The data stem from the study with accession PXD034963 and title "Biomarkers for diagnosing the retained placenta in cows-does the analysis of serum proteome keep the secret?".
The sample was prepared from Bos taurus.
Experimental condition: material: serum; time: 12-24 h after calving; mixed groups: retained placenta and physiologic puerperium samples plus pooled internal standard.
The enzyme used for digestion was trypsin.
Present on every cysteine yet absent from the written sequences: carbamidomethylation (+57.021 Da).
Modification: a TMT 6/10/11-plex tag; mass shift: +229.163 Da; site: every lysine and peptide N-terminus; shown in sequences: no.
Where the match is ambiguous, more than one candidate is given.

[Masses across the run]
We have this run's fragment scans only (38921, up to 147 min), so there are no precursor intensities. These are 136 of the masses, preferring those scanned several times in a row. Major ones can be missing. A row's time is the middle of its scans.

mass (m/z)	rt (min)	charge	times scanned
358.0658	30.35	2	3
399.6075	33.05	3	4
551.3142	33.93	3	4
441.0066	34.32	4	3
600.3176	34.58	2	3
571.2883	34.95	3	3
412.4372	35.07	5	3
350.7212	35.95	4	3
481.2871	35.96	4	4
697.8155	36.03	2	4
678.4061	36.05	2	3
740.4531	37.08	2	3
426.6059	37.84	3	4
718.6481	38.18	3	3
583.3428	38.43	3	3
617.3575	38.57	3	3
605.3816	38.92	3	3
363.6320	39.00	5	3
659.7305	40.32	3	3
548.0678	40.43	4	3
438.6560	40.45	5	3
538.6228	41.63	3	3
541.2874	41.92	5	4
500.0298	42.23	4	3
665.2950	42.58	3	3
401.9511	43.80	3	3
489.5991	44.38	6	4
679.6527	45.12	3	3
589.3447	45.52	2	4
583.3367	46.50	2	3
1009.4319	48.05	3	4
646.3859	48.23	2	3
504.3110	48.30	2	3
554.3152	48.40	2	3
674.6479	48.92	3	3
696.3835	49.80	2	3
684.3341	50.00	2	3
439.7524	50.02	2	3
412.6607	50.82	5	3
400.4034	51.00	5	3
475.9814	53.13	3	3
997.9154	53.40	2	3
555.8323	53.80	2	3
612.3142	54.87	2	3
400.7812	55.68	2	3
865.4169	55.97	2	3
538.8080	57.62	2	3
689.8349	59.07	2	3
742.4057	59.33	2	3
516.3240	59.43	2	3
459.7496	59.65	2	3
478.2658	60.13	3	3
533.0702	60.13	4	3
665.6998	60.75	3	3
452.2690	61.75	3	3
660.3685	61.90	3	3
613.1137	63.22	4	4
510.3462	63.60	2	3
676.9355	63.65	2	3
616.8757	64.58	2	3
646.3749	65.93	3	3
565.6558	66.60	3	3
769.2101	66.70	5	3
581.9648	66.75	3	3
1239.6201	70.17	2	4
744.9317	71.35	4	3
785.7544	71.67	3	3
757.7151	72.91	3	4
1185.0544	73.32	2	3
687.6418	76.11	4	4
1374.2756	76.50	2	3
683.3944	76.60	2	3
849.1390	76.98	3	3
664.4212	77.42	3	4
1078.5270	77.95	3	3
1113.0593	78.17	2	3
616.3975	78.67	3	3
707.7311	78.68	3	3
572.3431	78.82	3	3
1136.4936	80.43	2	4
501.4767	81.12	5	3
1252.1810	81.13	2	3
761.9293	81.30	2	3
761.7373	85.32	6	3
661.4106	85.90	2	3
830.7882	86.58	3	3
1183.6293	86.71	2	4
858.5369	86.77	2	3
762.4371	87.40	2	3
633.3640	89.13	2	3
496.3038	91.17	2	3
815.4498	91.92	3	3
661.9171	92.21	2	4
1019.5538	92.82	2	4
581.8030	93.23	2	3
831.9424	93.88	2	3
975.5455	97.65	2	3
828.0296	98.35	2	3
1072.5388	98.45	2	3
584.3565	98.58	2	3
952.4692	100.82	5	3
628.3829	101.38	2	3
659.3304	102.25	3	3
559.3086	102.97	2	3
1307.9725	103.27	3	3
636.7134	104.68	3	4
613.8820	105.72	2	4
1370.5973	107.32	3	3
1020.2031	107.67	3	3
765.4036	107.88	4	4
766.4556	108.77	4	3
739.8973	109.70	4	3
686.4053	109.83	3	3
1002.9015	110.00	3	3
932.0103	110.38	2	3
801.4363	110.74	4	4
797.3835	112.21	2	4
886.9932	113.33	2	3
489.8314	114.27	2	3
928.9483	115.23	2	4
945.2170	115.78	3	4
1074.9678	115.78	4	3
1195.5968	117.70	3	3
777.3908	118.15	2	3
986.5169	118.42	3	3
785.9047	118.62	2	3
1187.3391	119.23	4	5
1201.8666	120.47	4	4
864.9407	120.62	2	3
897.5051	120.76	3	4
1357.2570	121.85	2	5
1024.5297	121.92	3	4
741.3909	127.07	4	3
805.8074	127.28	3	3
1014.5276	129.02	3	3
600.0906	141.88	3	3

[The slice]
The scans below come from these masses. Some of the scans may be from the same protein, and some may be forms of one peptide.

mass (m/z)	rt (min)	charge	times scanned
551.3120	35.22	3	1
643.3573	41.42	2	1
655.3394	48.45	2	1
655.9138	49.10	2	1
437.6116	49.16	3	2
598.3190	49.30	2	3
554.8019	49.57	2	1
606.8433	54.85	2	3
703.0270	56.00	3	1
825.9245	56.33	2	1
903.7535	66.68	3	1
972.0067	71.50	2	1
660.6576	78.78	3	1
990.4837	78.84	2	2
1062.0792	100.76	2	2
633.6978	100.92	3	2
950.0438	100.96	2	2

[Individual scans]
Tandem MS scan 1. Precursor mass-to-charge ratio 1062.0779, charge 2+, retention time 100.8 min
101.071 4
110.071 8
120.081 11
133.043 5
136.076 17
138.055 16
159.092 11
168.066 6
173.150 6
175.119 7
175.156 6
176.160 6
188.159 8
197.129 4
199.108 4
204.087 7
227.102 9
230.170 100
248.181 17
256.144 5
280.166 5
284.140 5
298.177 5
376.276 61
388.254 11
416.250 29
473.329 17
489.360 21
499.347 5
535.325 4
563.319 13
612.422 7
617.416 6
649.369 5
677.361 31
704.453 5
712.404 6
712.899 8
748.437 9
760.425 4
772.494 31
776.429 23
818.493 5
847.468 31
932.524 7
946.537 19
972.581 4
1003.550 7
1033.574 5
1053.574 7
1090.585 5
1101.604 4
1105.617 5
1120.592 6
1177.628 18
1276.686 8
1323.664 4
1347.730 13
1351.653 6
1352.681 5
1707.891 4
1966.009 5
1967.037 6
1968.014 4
Rank 1: WFNVAVGSTCPWLK
Assignment confidence: confident, 99%
Alternatives: n/a
From: Protein AMBP (AMBP, P00978)
What each peak is:
376.276  y1
489.360  y2
772.494  y4
932.524  y5
1033.574  y6
1120.592  y7
1177.628  y8
1276.686  y9
1347.730  y10
416.250  b1
563.319  b2
677.361  b3
776.429  b4
847.468  b5
946.537  b6
1003.550  b7
1090.585  b8
388.254  a1
535.325  a2
649.369  a3
748.437  a4
1053.574  precursor-NH3(2+)
256.144  int(PW-CO)
284.140  int(PW)
120.081  F immonium
133.043  C(cam) immonium
159.092  W immonium
230.170  whole tag

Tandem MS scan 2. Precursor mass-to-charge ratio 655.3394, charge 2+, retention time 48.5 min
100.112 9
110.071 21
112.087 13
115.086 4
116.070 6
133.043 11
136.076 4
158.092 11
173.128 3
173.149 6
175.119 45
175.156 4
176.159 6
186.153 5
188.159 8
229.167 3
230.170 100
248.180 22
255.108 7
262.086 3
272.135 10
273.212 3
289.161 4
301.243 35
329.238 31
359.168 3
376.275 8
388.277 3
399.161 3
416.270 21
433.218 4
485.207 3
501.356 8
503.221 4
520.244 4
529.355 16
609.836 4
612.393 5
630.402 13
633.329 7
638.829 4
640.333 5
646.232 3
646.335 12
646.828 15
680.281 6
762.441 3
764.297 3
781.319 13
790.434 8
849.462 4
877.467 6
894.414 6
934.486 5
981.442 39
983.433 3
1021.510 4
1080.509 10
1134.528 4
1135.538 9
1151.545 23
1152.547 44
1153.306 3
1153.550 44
Rank 1: VSITCSGRSN
Assignment confidence: leaning, 70%
Alternatives: VSITCSGSRN - doubtful, 30%
From: Ig lamda chain variable region (A0A6B9SE81), if the peptide is right
What each peak is (first sequence):
433.218  y4
520.244  y5
680.281  y6
781.319  y7
894.414  y8
981.442  y9
329.238  b1
416.270  b2
529.355  b3
630.402  b4
790.434  b5
877.467  b6
934.486  b7
359.168  y3-NH3
503.221  y5-NH3
764.297  y7-NH3
612.393  b4-H2O
301.243  a1
388.277  a2
501.356  a3
762.441  a5
646.335  precursor-H2O(2+)
646.828  precursor-NH3(2+)
112.087  R-NH3 immonium
133.043  C(cam) immonium
230.170  whole tag

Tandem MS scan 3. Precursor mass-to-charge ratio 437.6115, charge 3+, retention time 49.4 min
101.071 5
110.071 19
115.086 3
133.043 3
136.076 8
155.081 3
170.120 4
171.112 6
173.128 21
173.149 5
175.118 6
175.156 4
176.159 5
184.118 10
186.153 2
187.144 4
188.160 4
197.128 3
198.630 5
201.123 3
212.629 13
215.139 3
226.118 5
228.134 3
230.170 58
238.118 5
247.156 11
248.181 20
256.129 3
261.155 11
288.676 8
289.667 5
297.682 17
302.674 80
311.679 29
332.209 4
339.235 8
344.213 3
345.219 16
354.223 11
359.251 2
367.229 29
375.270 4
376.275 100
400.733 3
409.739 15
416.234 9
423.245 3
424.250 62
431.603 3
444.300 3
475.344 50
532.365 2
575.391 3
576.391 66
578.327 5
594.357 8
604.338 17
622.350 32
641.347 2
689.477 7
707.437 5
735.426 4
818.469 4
Rank 1: HGPTITVK
Assignment confidence: confident, 99%
Alternatives: n/a
From: Protein AMBP (AMBP, P00978)
What each peak is:
376.275  y1
475.344  y2
576.391  y3
689.477  y4
367.229  b1
184.118  b1(2+)
424.250  b2
212.629  b2(2+)
261.155  b3(2+)
622.350  b4
311.679  b4(2+)
359.251  y1-NH3
604.338  b4-H2O
302.674  b4-H2O(2+)
818.469  b6-H2O
409.739  b6-H2O(2+)
339.235  a1
594.357  a4
431.603  precursor-H2O(3+)
155.081  int(GP)
173.128  int(TV-CO)
187.144  int(TI-CO)
197.128  int(TI-H2O)
201.123  int(TV)
215.139  int(TI)
238.118  int(GPT-H2O)
256.129  int(GPT)
110.071  H immonium
230.170  whole tag

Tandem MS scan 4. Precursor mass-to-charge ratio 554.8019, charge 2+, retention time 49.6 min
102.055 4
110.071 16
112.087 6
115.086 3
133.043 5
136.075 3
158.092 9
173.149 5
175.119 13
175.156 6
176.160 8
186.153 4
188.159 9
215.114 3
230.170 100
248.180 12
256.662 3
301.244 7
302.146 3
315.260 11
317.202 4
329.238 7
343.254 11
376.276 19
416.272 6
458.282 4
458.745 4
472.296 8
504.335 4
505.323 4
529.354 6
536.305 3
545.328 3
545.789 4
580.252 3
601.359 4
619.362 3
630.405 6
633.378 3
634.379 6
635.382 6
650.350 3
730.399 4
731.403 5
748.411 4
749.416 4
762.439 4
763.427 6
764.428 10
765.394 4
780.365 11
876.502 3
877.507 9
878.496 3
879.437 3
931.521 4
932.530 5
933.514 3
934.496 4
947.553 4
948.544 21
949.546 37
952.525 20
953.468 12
Rank 1: VSITCSGR
Assignment confidence: confident, 98%
Alternatives: n/a
From: Ig lamda chain variable region (A0A6B9SE81)
What each peak is:
175.119  y1
580.252  y5
780.365  y7
329.238  b1
416.272  b2
529.354  b3
630.405  b4
934.496  b7
158.092  y1-NH3
215.114  y2-NH3
302.146  y3-NH3
301.244  a1
545.789  precursor-H2O(2+)
112.087  R-NH3 immonium
133.043  C(cam) immonium
230.170  whole tag

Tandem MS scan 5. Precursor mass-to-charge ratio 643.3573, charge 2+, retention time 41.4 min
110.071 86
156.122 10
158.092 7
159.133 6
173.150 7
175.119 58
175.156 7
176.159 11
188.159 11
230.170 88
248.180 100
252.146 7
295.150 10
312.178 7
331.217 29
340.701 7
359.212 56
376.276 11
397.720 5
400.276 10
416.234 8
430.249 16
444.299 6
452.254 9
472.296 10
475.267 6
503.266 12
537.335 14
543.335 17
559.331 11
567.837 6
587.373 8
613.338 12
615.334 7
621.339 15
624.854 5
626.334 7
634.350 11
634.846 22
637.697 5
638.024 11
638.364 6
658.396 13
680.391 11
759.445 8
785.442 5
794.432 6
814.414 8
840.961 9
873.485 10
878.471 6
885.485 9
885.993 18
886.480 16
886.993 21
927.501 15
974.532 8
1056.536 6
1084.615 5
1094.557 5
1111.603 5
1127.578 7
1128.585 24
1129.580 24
Rank 1: EISVTNTHR
Assignment confidence: confident, 99%
Alternatives: n/a
From: Protein AMBP (AMBP, P00978)
What each peak is:
175.119  y1
312.178  y2
814.414  y7
927.501  y8
359.212  b1
472.296  b2
559.331  b3
658.396  b4
759.445  b5
873.485  b6
974.532  b7
1111.603  b8
158.092  y1-NH3
295.150  y2-NH3
1094.557  b8-NH3
331.217  a1
444.299  a2
634.350  precursor-H2O(2+)
634.846  precursor-NH3(2+)
110.071  H immonium
230.170  whole tag

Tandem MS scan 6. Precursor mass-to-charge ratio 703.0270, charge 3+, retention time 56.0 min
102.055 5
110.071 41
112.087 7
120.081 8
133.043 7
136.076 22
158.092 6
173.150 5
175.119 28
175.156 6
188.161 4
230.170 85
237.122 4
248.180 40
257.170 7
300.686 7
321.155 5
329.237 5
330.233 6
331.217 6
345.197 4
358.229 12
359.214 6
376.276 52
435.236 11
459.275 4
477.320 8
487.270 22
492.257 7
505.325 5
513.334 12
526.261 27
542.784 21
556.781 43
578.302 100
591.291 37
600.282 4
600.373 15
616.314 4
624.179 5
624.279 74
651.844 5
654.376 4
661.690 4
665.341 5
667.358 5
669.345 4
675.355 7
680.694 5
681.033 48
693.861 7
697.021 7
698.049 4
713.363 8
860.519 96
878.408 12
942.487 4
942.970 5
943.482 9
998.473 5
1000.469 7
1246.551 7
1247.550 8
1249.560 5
Rank 1: not identified

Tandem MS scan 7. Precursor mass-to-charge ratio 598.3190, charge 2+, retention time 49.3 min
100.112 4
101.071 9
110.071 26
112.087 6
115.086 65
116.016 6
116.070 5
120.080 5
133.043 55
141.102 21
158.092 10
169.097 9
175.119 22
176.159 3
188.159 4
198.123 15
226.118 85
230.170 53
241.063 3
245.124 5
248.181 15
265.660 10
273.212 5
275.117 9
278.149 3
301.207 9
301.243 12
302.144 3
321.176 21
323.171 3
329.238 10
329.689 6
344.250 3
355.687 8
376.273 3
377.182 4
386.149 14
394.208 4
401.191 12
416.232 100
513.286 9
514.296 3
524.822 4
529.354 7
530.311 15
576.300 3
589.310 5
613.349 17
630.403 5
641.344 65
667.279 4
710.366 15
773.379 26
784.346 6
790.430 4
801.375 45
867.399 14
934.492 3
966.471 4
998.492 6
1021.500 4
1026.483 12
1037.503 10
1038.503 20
Compared with scan 4, the neutral mass is about 87.03 Da heavier. The peaks in common include scan 4's b1, b3, b4 and b7. Moved by the same mass: scan 4's y5 to 667.279 (y6 here), y7 to 867.399 (y8 here).
Rank 1: VSITCSGRS
Assignment confidence: leaning, 65%
Alternatives: n/a
From: Ig lamda chain variable region (A0A6B9SE81), if the peptide is right
What each peak is:
667.279  y6
867.399  y8
329.238  b1
529.354  b3
630.403  b4
790.430  b5
934.492  b7
245.124  y2-NH3
302.144  y3-NH3
301.243  a1
589.310  precursor-H2O(2+)
112.087  R-NH3 immonium
133.043  C(cam) immonium
230.170  whole tag

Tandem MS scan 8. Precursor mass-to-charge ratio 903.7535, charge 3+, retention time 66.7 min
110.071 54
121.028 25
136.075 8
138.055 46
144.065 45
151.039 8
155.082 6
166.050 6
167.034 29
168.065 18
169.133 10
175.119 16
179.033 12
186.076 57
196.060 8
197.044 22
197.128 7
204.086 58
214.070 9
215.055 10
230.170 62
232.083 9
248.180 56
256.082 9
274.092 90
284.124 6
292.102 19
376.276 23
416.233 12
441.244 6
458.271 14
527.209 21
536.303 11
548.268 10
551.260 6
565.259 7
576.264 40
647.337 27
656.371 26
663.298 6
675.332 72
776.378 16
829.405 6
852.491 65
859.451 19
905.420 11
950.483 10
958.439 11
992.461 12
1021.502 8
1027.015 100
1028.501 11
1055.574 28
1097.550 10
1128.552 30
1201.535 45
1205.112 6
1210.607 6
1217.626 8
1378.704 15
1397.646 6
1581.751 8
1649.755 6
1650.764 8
Rank 1: GECVPGEQDPVPTPVSR plus O-linked sugar of composition HexNAc1Hex1NeuAc1 (+656.228 Da), site not determined
Assignment confidence: fairly confident, 90%
Alternatives: n/a
From: a variant or close relative of Protein AMBP (AMBP, P00978)
What each peak is:
175.119  y1
458.271  y4
656.371  y6
852.491  y8
1378.704  y13
416.233  b2
576.264  b3
675.332  b4
829.405  b6
958.439  b7
1201.535  b9
1397.646  b11
441.244  y4-NH3
950.483  y9-NH3
548.268  a3
647.337  a4
138.055  HexNAc fragment oxonium
144.065  HexNAc fragment oxonium
168.065  HexNAc-2H2O oxonium
186.076  HexNAc-H2O oxonium
204.086  HexNAc oxonium
274.092  NeuAc-H2O oxonium
292.102  NeuAc oxonium
1027.015  Y0(2+)
1128.552  Y1(2+)
155.082  int(PG)
169.133  int(VP-CO)
197.128  int(VP)
284.124  int(PGE)
527.209  int(PGEQD)
230.170  whole tag

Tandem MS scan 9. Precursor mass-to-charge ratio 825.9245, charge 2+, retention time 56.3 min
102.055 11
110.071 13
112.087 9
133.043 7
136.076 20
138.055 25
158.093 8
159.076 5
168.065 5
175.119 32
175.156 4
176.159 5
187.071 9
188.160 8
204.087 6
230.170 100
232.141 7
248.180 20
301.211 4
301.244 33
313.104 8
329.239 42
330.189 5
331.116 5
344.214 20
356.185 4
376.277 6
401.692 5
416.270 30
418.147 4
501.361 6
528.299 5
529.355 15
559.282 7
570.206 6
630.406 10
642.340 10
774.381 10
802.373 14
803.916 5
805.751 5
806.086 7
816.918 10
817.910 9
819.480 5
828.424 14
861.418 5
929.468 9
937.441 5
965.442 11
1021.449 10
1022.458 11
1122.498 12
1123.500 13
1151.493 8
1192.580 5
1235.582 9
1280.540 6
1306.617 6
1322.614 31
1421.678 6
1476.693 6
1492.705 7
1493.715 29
Against scan 4, the neutral mass is about 542.25 Da heavier. The peaks in common include that scan's b1, b2, b3 and b4. Moved by the same mass: that scan's y5 to 1122.498 (y11 here), y7 to 1322.614 (y13 here).
Rank 1: VSITCSGRSNNIGG
Assignment confidence: fairly confident, 85%
Alternatives: n/a
From: Ig lamda chain variable region (A0A6B9SE81)
What each peak is:
774.381  y8
861.418  y9
1021.449  y10
1122.498  y11
1235.582  y12
1322.614  y13
329.239  b1
416.270  b2
529.355  b3
630.406  b4
301.244  a1
501.361  a3
816.918  precursor-H2O(2+)
112.087  R-NH3 immonium
133.043  C(cam) immonium
230.170  whole tag
1022.458  y10 isotope
1123.500  y11 isotope

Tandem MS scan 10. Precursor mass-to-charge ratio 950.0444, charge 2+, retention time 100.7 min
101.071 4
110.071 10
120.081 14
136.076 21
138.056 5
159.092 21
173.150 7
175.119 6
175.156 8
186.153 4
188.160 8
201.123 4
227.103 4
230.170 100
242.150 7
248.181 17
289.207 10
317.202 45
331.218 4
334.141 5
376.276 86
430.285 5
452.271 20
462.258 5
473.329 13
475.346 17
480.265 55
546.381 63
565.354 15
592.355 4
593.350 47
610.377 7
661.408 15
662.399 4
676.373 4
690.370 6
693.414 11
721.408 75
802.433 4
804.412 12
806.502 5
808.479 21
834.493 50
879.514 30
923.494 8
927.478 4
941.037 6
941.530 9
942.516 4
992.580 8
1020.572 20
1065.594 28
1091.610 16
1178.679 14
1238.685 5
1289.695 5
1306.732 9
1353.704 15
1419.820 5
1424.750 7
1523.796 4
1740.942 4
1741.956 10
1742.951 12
Rank 1: SYIQLWAFDAVK
Assignment confidence: confident, 99%
Alternatives: n/a
From: Protein AMBP (AMBP, P00978)
What each peak is:
376.276  y1
475.346  y2
546.381  y3
661.408  y4
808.479  y5
879.514  y6
1065.594  y7
1178.679  y8
1306.732  y9
1419.820  y10
317.202  b1
480.265  b2
593.350  b3
721.408  b4
834.493  b5
1020.572  b6
1091.610  b7
1238.685  b8
1353.704  b9
1424.750  b10
462.258  b2-H2O
289.207  a1
452.271  a2
565.354  a3
693.414  a4
806.502  a5
992.580  a6
941.037  precursor-H2O(2+)
941.530  precursor-NH3(2+)
242.150  int(IQ)
334.141  int(AFD)
101.071  Q immonium
120.081  F immonium
136.076  Y immonium
159.092  W immonium
230.170  whole tag

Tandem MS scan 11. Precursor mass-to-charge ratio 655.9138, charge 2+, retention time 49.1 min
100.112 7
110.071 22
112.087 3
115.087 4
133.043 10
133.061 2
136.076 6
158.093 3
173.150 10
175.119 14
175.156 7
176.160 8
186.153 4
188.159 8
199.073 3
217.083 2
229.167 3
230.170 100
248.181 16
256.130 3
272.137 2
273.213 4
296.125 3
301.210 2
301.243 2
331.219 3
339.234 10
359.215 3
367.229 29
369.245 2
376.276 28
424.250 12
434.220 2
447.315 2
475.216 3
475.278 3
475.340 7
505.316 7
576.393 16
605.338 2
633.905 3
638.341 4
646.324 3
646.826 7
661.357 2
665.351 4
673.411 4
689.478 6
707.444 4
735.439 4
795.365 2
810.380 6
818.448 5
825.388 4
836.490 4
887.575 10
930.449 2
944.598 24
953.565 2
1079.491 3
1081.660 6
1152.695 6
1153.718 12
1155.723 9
Same neutral mass as scan 3, in a different charge state and at about the same time. The peaks in common include that scan's b1, b2, y1, y2, y3 and y4.
Rank 1: HGPTITVK
Assignment confidence: confident, 99%
Alternatives: n/a
From: Protein AMBP (AMBP, P00978)
What each peak is:
376.276  y1
475.340  y2
576.393  y3
689.478  y4
887.575  y6
944.598  y7
367.229  b1
424.250  b2
735.439  b5
836.490  b6
359.215  b5-H2O(2+)
339.234  a1
707.444  a5
256.130  int(GPT)
110.071  H immonium
230.170  whole tag

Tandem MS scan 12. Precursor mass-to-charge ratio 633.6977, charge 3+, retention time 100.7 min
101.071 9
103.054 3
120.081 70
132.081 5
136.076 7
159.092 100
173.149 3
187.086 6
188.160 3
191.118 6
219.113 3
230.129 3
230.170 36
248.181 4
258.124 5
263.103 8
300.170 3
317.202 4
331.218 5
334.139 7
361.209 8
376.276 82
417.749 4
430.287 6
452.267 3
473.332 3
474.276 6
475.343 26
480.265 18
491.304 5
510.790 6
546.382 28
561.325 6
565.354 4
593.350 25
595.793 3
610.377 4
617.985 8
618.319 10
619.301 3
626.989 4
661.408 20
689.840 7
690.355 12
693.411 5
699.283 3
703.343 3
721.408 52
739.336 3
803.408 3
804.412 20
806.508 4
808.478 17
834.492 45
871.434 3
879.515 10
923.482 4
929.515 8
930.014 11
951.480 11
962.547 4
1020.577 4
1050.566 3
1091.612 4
Same neutral mass as scan 10, at another charge and at about the same time. Shared peaks include scan 10's b6, b7, y1, y2, y3, y4, y5 and y6.
Rank 1: SYIQLWAFDAVK
Assignment confidence: confident, 99%
Alternatives: n/a
From: Protein AMBP (AMBP, P00978)
What each peak is:
376.276  y1
475.343  y2
546.382  y3
661.408  y4
808.478  y5
879.515  y6
317.202  b1
480.265  b2
593.350  b3
721.408  b4
834.492  b5
1020.577  b6
1091.612  b7
452.267  a2
565.354  a3
693.411  a4
191.118  int(AF-CO)
219.113  int(AF)
230.129  int(WA-CO)
258.124  int(WA)
263.103  int(FD)
300.170  int(LW)
334.139  int(AFD)
101.071  Q immonium
120.081  F immonium
136.076  Y immonium
159.092  W immonium
230.170  whole tag

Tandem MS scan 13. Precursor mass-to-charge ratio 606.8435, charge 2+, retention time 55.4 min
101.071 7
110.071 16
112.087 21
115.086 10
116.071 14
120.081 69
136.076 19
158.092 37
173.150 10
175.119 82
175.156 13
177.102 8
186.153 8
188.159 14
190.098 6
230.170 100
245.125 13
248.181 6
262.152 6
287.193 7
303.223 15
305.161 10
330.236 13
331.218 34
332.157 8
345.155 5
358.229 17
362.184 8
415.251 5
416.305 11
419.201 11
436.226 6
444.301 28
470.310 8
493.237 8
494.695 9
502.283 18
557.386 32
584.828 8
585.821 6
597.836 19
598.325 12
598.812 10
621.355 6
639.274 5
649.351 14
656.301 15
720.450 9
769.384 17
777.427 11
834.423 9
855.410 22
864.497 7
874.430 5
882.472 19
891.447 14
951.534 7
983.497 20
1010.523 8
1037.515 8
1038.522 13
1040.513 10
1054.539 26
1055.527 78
Rank 1: TIIYGSSSR
Assignment confidence: confident, 99%
Alternatives: n/a
From: Ig lamda chain variable region (A0A6B9SE81)
What each peak is:
175.119  y1
262.152  y2
493.237  y5
656.301  y6
769.384  y7
882.472  y8
331.218  b1
444.301  b2
557.386  b3
720.450  b4
864.497  b6
951.534  b7
158.092  y1-NH3
245.125  y2-NH3
332.157  y3-NH3
639.274  y6-NH3
303.223  a1
416.305  a2
597.836  precursor-H2O(2+)
598.325  precursor-NH3(2+)
112.087  R-NH3 immonium
136.076  Y immonium
230.170  whole tag

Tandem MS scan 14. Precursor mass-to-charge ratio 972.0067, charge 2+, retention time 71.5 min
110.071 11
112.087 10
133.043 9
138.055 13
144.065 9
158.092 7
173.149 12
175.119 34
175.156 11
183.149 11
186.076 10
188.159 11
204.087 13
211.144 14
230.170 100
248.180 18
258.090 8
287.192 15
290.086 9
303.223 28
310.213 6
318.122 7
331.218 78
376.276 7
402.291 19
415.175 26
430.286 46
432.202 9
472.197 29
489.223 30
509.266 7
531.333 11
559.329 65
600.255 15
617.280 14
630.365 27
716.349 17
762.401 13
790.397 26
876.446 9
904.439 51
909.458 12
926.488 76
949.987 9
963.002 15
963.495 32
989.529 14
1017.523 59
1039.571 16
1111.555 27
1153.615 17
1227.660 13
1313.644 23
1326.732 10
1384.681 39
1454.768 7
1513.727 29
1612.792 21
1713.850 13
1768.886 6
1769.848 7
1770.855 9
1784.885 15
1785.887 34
Rank 1: TVEACNLPIVQGPCR
Assignment confidence: confident, 99%
Alternatives: n/a
From: Protein AMBP (AMBP, P00978)
What each peak is:
175.119  y1
432.202  y3
489.223  y4
617.280  y5
716.349  y6
926.488  y8
1039.571  y9
1153.615  y10
1313.644  y11
1384.681  y12
1513.727  y13
1612.792  y14
331.218  b1
430.286  b2
559.329  b3
630.365  b4
790.397  b5
904.439  b6
1017.523  b7
1227.660  b9
1326.732  b10
1768.886  b14
158.092  y1-NH3
318.122  y2-NH3
415.175  y3-NH3
472.197  y4-NH3
600.255  y5-NH3
909.458  y8-NH3
303.223  a1
402.291  a2
531.333  a3
762.401  a5
876.446  a6
989.529  a7
963.002  precursor-H2O(2+)
963.495  precursor-NH3(2+)
183.149  int(LP-CO)
211.144  int(LP)
258.090  int(PC)
310.213  int(PIV)
112.087  R-NH3 immonium
133.043  C(cam) immonium
230.170  whole tag

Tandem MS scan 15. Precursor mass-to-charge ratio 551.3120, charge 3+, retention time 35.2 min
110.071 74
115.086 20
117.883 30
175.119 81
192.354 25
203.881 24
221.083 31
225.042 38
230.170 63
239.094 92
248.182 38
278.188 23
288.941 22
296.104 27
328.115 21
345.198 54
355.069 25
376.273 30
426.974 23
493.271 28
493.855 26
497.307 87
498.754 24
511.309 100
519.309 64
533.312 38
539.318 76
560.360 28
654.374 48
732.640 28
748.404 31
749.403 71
Rank 1: no confident match

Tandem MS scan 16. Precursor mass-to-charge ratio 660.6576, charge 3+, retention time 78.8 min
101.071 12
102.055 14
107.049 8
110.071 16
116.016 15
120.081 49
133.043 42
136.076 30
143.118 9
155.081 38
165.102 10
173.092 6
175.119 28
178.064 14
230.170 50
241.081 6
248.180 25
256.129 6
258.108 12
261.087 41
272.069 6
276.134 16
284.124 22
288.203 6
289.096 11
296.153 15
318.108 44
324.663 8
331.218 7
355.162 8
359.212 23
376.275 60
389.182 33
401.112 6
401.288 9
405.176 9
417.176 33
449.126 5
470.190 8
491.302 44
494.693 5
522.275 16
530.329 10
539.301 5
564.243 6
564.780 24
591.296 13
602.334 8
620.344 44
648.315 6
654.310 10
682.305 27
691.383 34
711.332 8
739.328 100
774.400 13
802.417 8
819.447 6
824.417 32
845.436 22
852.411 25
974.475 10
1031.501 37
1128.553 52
Rank 1: EYCGIPGEADEELLR
Assignment confidence: confident, 99%
Alternatives: n/a
From: Protein AMBP (AMBP, P00978)
What each peak is:
175.119  y1
288.203  y2
401.288  y3
530.329  y4
774.400  y6
845.436  y7
974.475  y8
1031.501  y9
1128.553  y10
564.780  y10(2+)
359.212  b1
522.275  b2
682.305  b3
739.328  b4
852.411  b5
331.218  a1
654.310  a3
711.332  a4
824.417  a5
258.108  int(GEA)
284.124  int(PGE)
355.162  int(PGEA)
470.190  int(PGEAD)
102.055  E immonium
133.043  C(cam) immonium
136.076  Y immonium
230.170  whole tag

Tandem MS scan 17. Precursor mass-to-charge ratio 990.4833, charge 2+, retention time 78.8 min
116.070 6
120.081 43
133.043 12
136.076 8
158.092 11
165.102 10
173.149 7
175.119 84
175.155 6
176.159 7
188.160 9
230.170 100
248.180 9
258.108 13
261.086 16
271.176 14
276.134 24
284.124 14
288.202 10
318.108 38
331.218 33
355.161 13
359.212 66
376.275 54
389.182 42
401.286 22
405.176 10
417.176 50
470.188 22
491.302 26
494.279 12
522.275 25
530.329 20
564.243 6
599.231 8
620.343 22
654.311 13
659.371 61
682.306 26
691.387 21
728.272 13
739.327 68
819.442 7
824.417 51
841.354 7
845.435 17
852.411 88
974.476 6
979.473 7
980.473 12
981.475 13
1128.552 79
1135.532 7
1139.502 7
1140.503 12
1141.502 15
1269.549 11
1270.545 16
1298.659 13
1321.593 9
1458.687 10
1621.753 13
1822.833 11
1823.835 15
The same neutral mass as scan 16, in a different charge state and at about the same time. The peaks in common include that scan's b5, y1, y2, y3, y4, y7, y8 and y10.
Rank 1: EYCGIPGEADEELLR
Assignment confidence: confident, 99%
Alternatives: n/a
From: Protein AMBP (AMBP, P00978)
What each peak is:
175.119  y1
288.202  y2
401.286  y3
530.329  y4
659.371  y5
845.435  y7
974.476  y8
1128.552  y10
1298.659  y12
1458.687  y13
1621.753  y14
359.212  b1
522.275  b2
682.306  b3
739.327  b4
852.411  b5
1135.532  b8
1321.593  b10
158.092  y1-NH3
271.176  y2-NH3
331.218  a1
494.279  a2
654.311  a3
824.417  a5
981.475  precursor-H2O(2+)
258.108  int(GEA)
284.124  int(PGE)
355.161  int(PGEA)
470.188  int(PGEAD)
599.231  int(PGEADE)
133.043  C(cam) immonium
136.076  Y immonium
230.170  whole tag

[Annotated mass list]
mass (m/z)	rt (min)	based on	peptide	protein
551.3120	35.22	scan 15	not assigned	-
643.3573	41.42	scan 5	EISVTNTHR	AMBP
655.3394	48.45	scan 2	VSITCSGRSN (uncertain)	Ig lamda chain variable region (A0A6B9SE81), if the peptide is right
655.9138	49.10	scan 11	HGPTITVK	AMBP
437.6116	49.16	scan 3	HGPTITVK	AMBP
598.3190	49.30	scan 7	VSITCSGRS (uncertain)	Ig lamda chain variable region (A0A6B9SE81), if the peptide is right
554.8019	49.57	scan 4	VSITCSGR	Ig lamda chain variable region (A0A6B9SE81)
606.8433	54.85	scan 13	TIIYGSSSR	Ig lamda chain variable region (A0A6B9SE81)
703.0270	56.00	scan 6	not assigned	-
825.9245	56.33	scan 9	VSITCSGRSNNIGG	Ig lamda chain variable region (A0A6B9SE81)
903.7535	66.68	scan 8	GECVPGEQDPVPTPVSR plus O-linked sugar of composition HexNAc1Hex1NeuAc1 (+656.228 Da), site not determined	a variant or close relative of AMBP
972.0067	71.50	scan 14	TVEACNLPIVQGPCR	AMBP
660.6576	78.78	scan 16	EYCGIPGEADEELLR	AMBP
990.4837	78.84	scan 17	EYCGIPGEADEELLR	AMBP
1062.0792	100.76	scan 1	WFNVAVGSTCPWLK	AMBP
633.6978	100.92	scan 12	SYIQLWAFDAVK	AMBP
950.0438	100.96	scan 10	SYIQLWAFDAVK	AMBP

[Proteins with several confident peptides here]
- Scans 1, 3, 5, 8, 10, 11, 12, 14, 16 and 17: 7 peptides of Protein AMBP (AMBP, P00978) or of its close relatives.
- Scans 4, 9 and 13: 3 peptides of Ig lamda chain variable region (A0A6B9SE81). These scans cover residues 20-33 and 49-57 of its 113 residues. Scans 2 and 7 may belong here too.